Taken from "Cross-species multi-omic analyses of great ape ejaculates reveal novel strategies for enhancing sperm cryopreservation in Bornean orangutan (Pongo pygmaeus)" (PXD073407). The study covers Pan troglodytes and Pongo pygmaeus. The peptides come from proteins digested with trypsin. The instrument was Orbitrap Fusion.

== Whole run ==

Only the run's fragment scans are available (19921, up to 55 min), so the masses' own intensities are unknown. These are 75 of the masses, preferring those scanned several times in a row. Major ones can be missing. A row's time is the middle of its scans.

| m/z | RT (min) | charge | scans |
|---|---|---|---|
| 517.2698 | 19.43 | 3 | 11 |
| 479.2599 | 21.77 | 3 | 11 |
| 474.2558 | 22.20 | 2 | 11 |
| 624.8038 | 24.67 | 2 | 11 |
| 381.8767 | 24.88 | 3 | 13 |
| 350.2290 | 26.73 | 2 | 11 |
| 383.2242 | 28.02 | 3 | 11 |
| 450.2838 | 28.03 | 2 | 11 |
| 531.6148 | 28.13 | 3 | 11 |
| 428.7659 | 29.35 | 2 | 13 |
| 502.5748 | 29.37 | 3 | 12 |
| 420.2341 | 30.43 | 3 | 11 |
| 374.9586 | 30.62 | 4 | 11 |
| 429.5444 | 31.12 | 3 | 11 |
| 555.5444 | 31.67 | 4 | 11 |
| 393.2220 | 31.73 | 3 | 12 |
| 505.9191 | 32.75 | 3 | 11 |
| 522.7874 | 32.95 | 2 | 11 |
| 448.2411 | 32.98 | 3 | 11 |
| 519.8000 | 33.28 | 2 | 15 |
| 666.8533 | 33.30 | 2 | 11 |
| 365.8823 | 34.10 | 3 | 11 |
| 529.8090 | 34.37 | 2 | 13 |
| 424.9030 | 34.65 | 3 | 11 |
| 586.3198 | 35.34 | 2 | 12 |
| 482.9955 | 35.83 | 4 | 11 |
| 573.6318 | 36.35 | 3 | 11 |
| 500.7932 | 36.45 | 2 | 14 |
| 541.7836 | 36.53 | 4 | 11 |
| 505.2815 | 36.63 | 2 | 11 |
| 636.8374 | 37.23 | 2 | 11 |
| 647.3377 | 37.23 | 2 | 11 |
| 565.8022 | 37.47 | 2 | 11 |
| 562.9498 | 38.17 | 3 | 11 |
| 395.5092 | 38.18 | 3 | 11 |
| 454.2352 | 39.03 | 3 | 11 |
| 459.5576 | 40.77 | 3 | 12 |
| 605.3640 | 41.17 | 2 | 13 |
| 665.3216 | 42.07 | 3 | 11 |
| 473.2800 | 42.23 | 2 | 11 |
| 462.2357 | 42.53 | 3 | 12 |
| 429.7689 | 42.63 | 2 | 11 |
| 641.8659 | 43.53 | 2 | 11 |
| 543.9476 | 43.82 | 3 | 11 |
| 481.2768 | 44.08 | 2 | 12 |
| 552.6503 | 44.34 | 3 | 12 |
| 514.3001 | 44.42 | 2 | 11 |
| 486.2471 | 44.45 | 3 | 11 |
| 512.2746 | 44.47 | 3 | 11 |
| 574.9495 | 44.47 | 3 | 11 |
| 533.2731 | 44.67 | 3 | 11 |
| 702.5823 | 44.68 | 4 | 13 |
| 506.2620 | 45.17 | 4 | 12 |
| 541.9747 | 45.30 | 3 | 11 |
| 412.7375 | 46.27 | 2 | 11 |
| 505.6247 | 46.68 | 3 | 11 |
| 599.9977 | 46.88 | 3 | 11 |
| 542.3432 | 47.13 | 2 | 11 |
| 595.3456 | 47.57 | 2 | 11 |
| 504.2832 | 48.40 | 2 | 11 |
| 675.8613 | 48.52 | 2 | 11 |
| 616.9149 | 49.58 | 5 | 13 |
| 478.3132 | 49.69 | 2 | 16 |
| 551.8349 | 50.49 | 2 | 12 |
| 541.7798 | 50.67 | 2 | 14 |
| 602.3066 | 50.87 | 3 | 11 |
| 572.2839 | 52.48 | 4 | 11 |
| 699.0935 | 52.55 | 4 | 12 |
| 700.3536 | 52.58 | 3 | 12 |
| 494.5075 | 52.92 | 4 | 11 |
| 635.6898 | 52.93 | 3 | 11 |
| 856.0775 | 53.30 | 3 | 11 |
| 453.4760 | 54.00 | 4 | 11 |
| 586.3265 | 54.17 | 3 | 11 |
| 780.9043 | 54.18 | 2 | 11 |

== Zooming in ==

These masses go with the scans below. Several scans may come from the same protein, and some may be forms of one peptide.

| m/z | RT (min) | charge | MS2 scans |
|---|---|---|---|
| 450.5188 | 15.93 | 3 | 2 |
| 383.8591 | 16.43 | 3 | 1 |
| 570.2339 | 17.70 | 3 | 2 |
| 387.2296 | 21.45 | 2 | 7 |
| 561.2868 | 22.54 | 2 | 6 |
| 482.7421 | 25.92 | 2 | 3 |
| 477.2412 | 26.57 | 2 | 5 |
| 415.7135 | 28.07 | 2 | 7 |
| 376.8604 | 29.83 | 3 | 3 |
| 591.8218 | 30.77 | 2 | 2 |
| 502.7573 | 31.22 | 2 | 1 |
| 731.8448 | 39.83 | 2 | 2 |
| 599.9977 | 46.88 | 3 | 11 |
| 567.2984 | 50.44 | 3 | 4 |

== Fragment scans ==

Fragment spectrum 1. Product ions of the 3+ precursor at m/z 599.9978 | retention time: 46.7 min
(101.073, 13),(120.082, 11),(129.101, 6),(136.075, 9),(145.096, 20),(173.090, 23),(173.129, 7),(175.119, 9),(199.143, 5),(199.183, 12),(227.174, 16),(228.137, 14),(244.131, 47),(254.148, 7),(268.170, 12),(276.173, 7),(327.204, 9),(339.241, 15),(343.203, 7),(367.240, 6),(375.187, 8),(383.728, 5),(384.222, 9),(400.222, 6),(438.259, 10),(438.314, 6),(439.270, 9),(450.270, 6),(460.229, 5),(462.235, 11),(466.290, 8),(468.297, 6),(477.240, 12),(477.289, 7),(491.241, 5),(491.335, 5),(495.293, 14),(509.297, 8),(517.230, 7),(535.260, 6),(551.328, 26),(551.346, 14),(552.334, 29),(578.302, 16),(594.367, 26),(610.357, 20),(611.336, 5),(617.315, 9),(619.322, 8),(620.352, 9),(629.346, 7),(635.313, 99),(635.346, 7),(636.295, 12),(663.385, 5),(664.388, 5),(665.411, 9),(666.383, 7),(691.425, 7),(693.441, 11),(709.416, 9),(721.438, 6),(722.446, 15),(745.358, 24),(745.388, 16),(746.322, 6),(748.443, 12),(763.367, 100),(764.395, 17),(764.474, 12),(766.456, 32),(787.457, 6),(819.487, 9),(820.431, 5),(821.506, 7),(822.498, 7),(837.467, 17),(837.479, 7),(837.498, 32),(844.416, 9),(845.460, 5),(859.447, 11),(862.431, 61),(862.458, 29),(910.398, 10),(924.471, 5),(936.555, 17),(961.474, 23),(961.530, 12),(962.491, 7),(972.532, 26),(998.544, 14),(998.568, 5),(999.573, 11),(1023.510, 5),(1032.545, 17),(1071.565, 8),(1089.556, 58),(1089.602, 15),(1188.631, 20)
Matched peaks: 145.096 = a2, 173.090 = b2, 175.119 = y1, 199.143 = VV internal, 228.137 = VQ internal, 244.131 = b3, 327.204 = VVQ internal, 343.203 = b4, 384.222 = VVQG internal, 400.222 = b5, 477.240 = y4, 610.357 = b7, 635.313 = y6, 691.425 = b8-18, 709.416 = b8, 745.358 = y7-18, 748.443 = b9-18, 763.367 = y7, 766.456 = b9, 819.487 = b10-18, 837.479 = b10, 844.416 = y8-18, 862.431 = y8, 936.555 = b11, 1032.545 = y10, 1071.565 = y11-18, 1089.556 = y11, 1188.631 = y12
Peptide call: TAAVGPLVGAVVQGTNSTR
ID confidence: 99%
Alternative assignments: none close

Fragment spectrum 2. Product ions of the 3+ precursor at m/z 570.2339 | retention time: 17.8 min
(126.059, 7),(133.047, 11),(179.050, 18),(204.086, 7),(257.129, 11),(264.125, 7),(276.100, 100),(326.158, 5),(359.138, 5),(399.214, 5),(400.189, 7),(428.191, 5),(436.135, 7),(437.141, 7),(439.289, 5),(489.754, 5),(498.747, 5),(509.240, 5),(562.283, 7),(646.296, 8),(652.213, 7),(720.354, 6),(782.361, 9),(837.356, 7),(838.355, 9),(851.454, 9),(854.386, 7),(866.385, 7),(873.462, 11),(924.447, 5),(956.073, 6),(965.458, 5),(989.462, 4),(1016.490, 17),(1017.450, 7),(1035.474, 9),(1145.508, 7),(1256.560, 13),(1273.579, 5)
Matched peaks: 179.050 = y1, 276.100 = y2, 359.138 = PC[+57.0215]T internal, 436.135 = y3, 837.356 = b7-17, 854.386 = b7, 989.462 = a8, 1017.450 = b8, 1145.508 = b9, 1273.579 = b10
Peptide call: TEHKPC[+57.0215]TYQQC[+57.0215]PC[+57.0215]
ID confidence: 99%
Alternative assignments: none close

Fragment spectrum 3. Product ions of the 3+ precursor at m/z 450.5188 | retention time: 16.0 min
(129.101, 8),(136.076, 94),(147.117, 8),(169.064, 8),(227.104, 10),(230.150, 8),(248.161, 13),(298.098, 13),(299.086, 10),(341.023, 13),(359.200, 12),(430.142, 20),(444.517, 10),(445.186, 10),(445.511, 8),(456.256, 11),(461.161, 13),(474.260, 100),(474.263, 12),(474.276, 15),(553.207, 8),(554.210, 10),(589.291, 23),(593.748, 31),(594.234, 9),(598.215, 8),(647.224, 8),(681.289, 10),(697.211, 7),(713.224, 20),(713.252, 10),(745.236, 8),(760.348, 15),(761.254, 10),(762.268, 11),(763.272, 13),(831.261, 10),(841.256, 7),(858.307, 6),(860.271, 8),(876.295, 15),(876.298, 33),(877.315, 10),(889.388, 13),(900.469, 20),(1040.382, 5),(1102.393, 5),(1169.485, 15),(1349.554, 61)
Matched peaks: 129.101 = y1-18, 136.076 = Imm-Y, 227.104 = PE internal, 230.150 = y2-18, 248.161 = y2, 298.098 = C[+57.0215]H internal, 430.142 = b7-17^2+, 444.517 = p-18^3+, 461.161 = b3, 474.260 = y4, 589.291 = y5, 593.748 = y10^2+, 647.224 = b5, 760.348 = y7, 876.295 = b7, 889.388 = y8, 1102.393 = b9, 1349.554 = p
Peptide call: YC[+57.0215]HEGNDPETK
ID confidence: 99%
Alternative assignments: none close

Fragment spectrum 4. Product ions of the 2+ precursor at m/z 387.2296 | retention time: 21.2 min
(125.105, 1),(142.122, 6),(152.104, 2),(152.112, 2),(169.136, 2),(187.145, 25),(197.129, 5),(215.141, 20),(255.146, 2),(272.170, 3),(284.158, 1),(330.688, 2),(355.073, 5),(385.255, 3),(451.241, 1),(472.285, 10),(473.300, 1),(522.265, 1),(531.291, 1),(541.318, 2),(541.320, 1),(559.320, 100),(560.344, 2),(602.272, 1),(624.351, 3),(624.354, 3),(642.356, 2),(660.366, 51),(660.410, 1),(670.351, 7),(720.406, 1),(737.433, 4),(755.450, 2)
Matched peaks: 187.145 = a2, 197.129 = b2-18, 215.141 = b2, 255.146 = y2-17, 272.170 = y2, 284.158 = b3-18, 330.688 = y6^2+, 385.255 = y3, 472.285 = y4, 541.318 = y5-18, 559.320 = y5, 642.356 = y6-18, 660.366 = y6
Peptide call: LTSSLPR
ID confidence: 99%
Alternative assignments: none close

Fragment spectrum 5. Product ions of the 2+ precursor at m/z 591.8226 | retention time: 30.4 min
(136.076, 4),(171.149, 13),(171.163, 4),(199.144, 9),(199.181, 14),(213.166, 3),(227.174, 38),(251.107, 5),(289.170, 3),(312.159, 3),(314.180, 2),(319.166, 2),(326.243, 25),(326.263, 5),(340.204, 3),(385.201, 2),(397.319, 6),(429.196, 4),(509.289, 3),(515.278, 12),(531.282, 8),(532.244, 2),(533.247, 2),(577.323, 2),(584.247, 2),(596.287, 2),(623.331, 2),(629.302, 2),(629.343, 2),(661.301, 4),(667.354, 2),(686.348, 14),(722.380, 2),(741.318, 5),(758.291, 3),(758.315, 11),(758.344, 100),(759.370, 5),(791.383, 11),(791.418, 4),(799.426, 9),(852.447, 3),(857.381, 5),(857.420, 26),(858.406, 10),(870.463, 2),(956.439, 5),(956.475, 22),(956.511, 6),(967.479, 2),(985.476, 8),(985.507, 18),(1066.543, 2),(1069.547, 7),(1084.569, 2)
Matched peaks: 171.149 = VV-28 internal, 199.144 = VV internal, 199.181 = a2, 227.174 = b2, 326.243 = b3, 532.244 = y4, 661.301 = y5, 741.318 = y6-17, 758.344 = y6, 857.420 = y7, 956.475 = y8, 1069.547 = y9
Peptide call: LLVVPENENR
ID confidence: 90%
Alternative assignments: none close

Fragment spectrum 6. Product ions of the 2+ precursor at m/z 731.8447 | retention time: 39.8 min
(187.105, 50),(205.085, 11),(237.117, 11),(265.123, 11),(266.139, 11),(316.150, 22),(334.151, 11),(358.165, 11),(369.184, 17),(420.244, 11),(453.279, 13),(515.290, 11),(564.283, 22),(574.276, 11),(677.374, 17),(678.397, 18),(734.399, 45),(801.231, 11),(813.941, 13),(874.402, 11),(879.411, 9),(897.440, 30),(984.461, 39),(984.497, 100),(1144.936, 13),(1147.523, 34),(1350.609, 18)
Matched peaks: 187.105 = a2, 316.150 = b3, 564.283 = y5, 574.276 = y10^2+, 677.374 = y6, 734.399 = y7, 897.440 = y8, 984.497 = y9, 1147.523 = y10
Peptide call: DVTYSYGLGSC[+71.0371]VK
ID confidence: 70%
Alternative assignments: none close

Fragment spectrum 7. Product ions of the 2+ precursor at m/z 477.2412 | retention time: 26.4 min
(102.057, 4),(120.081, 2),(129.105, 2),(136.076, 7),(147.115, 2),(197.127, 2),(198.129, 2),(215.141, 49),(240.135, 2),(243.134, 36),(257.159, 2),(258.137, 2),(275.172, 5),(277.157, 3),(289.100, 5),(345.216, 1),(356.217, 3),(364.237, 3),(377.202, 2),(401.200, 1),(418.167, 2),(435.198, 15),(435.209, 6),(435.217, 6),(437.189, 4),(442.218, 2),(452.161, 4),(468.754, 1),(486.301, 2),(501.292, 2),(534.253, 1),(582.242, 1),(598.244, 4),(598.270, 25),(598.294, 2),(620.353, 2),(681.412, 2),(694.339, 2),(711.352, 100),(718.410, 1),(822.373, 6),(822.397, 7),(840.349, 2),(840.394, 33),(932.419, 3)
Matched peaks: 136.076 = Imm-Y, 147.115 = y1, 215.141 = a2, 243.134 = b2, 275.172 = y2, 277.157 = LY internal, 356.217 = b3, 435.198 = y3, 437.189 = LYC[+57.0215] internal, 452.161 = YC[+57.0215]Q internal, 598.270 = y4, 711.352 = y5, 822.373 = y6-18, 840.394 = y6
Peptide call: LELYC[+57.0215]QK
ID confidence: 99%
Alternative assignments: none close

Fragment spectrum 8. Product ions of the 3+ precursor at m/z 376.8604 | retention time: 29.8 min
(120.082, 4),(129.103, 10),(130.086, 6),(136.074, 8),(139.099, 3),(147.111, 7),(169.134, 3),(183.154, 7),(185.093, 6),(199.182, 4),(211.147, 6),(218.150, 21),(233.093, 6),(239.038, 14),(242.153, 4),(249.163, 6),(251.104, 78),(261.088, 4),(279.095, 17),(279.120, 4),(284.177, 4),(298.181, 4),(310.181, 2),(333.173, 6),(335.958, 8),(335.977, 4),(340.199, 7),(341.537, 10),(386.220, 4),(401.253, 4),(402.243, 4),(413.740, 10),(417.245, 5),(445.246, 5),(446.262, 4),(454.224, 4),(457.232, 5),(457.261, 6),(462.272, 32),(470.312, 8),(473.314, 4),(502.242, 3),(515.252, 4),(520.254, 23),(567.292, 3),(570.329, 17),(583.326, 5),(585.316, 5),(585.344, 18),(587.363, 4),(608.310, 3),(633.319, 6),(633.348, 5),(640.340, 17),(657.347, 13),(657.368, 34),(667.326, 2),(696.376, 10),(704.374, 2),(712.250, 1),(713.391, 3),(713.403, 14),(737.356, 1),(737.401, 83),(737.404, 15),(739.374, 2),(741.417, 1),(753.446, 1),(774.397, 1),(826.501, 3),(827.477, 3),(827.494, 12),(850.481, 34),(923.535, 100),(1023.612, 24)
Matched peaks: 129.103 = y1-18, 130.086 = y1-17, 136.074 = Imm-Y, 147.111 = y1, 218.150 = y2, 251.104 = a2, 261.088 = b2-18, 279.095 = b2, 333.173 = y3, 446.262 = y4, 520.254 = PGHLD internal, 583.326 = y5, 640.340 = y6, 737.401 = y7, 850.481 = y8
Peptide call: DYLPGHLDAK
ID confidence: 99%
Alternative assignments: none close

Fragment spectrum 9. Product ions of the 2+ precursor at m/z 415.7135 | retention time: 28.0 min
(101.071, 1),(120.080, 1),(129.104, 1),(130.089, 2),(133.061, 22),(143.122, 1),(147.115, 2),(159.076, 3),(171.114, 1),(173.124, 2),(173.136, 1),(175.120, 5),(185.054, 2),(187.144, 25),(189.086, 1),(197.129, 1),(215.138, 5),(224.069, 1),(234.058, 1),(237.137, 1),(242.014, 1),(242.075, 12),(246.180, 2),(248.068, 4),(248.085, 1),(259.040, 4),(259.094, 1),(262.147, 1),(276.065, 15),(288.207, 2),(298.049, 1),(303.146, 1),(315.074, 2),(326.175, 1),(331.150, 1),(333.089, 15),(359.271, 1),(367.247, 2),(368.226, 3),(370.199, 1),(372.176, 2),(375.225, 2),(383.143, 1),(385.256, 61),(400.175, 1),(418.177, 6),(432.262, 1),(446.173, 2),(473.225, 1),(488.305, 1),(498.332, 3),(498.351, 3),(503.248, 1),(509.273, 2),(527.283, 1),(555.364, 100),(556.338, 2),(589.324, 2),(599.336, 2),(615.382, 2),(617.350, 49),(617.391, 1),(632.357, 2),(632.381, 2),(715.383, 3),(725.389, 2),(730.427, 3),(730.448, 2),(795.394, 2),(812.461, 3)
Matched peaks: 171.114 = GI internal, 175.120 = y1, 248.068 = a2, 276.065 = b2, 288.207 = y2, 315.074 = b3-18, 333.089 = b3, 367.247 = y3-18, 368.226 = y3-17, 385.256 = y3, 418.177 = a4, 446.173 = b4, 498.332 = y4, 555.364 = y5, 715.383 = y6
Peptide call: DC[+57.0215]GIPLR
ID confidence: 99%
Alternative assignments: none close

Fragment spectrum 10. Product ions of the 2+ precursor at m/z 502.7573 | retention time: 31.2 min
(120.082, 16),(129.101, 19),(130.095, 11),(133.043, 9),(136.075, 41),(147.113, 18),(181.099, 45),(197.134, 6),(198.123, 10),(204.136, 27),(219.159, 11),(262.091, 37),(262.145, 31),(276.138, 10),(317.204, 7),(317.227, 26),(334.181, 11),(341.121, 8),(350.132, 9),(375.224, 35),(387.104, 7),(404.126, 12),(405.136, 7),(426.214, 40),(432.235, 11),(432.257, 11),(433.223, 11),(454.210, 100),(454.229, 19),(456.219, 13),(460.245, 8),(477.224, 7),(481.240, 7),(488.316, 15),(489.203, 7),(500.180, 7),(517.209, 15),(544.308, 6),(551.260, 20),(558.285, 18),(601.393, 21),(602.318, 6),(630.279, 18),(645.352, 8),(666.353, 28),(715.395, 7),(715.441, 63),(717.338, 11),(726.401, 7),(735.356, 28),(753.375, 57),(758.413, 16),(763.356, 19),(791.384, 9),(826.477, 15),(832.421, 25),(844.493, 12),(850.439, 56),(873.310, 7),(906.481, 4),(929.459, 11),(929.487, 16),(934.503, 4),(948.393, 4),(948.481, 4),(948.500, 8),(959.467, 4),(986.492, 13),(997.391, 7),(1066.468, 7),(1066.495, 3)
Matched peaks: 129.101 = y1-18, 133.043 = a1, 147.113 = y1, 262.091 = a2, 375.224 = y3, 387.104 = b3-17, 404.126 = b3, 488.316 = y4, 500.180 = b4-17, 517.209 = b4, 601.393 = y5, 715.441 = y6, 826.477 = y7-18, 844.493 = y7
Peptide call: C[+57.0215]ENLLLDK
ID confidence: 99%
Alternative assignments: none close

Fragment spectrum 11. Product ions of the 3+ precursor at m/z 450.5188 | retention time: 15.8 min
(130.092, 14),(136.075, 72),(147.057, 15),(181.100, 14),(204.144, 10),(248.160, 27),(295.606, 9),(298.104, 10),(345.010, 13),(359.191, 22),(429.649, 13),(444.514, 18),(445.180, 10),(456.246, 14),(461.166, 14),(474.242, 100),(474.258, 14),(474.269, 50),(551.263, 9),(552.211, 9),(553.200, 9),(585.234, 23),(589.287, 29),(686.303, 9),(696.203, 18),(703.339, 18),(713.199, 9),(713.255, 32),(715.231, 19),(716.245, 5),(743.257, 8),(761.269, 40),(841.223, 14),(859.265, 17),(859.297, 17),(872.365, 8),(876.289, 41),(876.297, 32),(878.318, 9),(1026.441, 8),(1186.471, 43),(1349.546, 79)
The same precursor as scan 3 and at about the same time. Recurring here: that scan's b3, b7, y2, y4 and y5.
Matched peaks: 136.075 = Imm-Y, 248.160 = y2, 295.606 = b4^2+, 359.191 = y3-18, 429.649 = b7-18^2+, 444.514 = p-18^3+, 456.246 = y4-18, 461.166 = b3, 474.258 = y4, 585.234 = y10-17^2+, 589.287 = y5, 686.303 = y6-17, 703.339 = y6, 743.257 = b6-18, 761.269 = b6, 859.265 = b7-17, 872.365 = y8-17, 876.297 = b7, 1026.441 = y9, 1186.471 = y10, 1349.546 = p
Peptide call: YC[+57.0215]HEGNDPETK
ID confidence: 99%
Alternative assignments: none close

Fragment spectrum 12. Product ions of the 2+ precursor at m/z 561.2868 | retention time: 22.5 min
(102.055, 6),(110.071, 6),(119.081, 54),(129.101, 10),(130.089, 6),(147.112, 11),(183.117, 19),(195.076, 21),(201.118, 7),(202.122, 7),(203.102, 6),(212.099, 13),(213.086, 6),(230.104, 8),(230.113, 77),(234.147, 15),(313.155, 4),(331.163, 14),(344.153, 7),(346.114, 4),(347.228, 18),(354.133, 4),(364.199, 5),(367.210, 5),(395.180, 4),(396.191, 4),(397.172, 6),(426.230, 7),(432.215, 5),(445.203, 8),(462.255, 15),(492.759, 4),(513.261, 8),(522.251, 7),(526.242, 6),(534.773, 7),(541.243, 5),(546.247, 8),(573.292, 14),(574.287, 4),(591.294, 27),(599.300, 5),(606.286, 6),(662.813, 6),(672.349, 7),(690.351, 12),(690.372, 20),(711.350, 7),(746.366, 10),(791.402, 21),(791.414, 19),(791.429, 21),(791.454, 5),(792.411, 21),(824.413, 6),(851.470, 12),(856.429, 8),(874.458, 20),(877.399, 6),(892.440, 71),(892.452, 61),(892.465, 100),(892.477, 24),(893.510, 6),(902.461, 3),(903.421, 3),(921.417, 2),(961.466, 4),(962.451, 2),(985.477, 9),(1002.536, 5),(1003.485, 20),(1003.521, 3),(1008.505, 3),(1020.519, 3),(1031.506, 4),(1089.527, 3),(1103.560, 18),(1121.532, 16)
Matched peaks: 102.055 = Imm-E, 129.101 = y1-18, 147.112 = y1, 202.122 = a2, 203.102 = TT internal, 212.099 = b2-18, 213.086 = b2-17, 230.113 = b2, 234.147 = y2, 313.155 = b3-18, 331.163 = b3, 347.228 = y3, 432.215 = b4, 462.255 = y4, 513.261 = b5-18, 573.292 = y5-18, 591.294 = y5, 672.349 = y6-18, 690.372 = y6, 791.414 = y7, 874.458 = y8-18, 892.465 = y8, 1003.485 = y9-17, 1020.519 = y9
Peptide call: TQTTVEDLSK
ID confidence: 99%
Alternative assignments: none close

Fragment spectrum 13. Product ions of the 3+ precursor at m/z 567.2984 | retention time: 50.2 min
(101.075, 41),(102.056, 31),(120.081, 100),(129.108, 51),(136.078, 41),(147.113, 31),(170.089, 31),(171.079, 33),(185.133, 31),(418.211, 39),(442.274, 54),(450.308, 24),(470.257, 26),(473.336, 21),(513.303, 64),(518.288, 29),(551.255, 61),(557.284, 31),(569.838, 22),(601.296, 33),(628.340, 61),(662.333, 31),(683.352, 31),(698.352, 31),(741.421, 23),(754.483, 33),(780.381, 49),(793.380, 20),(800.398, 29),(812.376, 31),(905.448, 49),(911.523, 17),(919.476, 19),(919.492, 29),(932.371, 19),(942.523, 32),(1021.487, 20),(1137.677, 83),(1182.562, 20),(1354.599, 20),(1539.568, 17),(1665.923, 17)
Matched peaks: nothing assigned
Peptide call: not identified

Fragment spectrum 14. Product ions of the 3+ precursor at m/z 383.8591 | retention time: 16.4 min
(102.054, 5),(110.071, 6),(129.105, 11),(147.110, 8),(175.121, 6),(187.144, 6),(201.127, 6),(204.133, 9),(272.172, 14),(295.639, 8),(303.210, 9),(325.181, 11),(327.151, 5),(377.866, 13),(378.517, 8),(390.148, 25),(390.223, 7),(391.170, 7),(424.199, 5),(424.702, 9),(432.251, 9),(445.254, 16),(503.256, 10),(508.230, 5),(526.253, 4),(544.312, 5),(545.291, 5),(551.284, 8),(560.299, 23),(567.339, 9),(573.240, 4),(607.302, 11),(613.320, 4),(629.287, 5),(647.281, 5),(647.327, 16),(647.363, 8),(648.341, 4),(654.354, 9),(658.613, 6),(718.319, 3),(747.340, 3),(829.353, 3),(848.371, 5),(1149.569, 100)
Matched peaks: 102.054 = Imm-E, 110.071 = Imm-H, 147.110 = y1, 204.133 = y2, 295.639 = b5^2+, 390.148 = b3, 560.299 = y6, 647.281 = b6, 647.327 = y7, 718.319 = b7, 829.353 = b8-18
Peptide call: DHHISGAEVGK
ID confidence: 90%
Alternative assignments: none close

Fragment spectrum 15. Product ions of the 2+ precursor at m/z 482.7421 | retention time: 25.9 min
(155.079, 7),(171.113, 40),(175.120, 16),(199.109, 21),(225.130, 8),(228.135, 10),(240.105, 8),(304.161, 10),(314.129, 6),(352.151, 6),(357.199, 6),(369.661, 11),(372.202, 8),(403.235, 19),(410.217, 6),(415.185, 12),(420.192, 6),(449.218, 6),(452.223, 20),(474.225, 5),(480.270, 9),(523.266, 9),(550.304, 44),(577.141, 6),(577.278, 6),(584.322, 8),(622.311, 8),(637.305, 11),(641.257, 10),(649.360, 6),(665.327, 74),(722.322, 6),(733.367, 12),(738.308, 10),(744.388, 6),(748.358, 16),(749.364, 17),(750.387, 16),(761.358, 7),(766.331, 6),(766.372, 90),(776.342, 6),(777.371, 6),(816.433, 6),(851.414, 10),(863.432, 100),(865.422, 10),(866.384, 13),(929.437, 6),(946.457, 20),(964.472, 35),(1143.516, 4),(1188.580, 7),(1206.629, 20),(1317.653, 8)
Matched peaks: 171.113 = a2, 175.120 = y1, 199.109 = b2, 304.161 = y2, 403.235 = y3, 415.185 = b4, 474.225 = p-17^2+, 550.304 = y4, 665.327 = y5, 748.358 = y6-18, 749.364 = y6-17, 766.372 = y6, 863.432 = y7
Peptide call: TPTDFVER
ID confidence: 99%
Alternative assignments: none close

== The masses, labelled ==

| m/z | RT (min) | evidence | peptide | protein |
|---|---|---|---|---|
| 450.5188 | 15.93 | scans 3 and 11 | YC[+57.0215]HEGNDPETK | CRISP1 |
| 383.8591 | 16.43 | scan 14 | DHHISGAEVGK | TSSK2 |
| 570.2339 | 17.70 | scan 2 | TEHKPC[+57.0215]TYQQC[+57.0215]PC[+57.0215] | C1H1orf56 |
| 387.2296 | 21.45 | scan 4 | LTSSLPR | C1H1orf56 |
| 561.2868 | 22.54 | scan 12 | TQTTVEDLSK | GK2 |
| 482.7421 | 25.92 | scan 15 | TPTDFVER | TSSK2 |
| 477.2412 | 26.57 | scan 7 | LELYC[+57.0215]QK | TEX101 |
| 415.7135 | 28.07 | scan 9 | DC[+57.0215]GIPLR | GK2 |
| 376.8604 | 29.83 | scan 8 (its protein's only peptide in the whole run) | DYLPGHLDAK | IZUMO1 (rests on one peptide) |
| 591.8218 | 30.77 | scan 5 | LLVVPENENR | TSSK2 |
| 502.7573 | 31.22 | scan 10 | C[+57.0215]ENLLLDK | TSSK2 |
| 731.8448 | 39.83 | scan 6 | DVTYSYGLGSC[+71.0371]VK (uncertain) | ODF1, if the peptide is right |
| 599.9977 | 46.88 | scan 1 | TAAVGPLVGAVVQGTNSTR | GK2 |
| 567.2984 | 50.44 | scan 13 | unknown | - |

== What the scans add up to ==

- Scans 1, 9 and 12: 3 peptides of glycerol kinase (GK2, H2RF88, Pan troglodytes). These scans cover residues 6-24, 119-128 and 414-420 of its 553 residues.
- Scans 2 and 4: 2 peptides of Chromosome 1 C1orf56 homolog (C1H1orf56, H2R036, Pan troglodytes). These scans cover residues 150-156 and 243-255 of its 341 residues.
- Scans 5, 10, 14 and 15: 4 peptides of non-specific serine/threonine protein kinase (TSSK2, A0A6D2Y6B5, Pan troglodytes). These scans cover residues 48-55, 139-146, 323-332 and 345-355 of its 358 residues.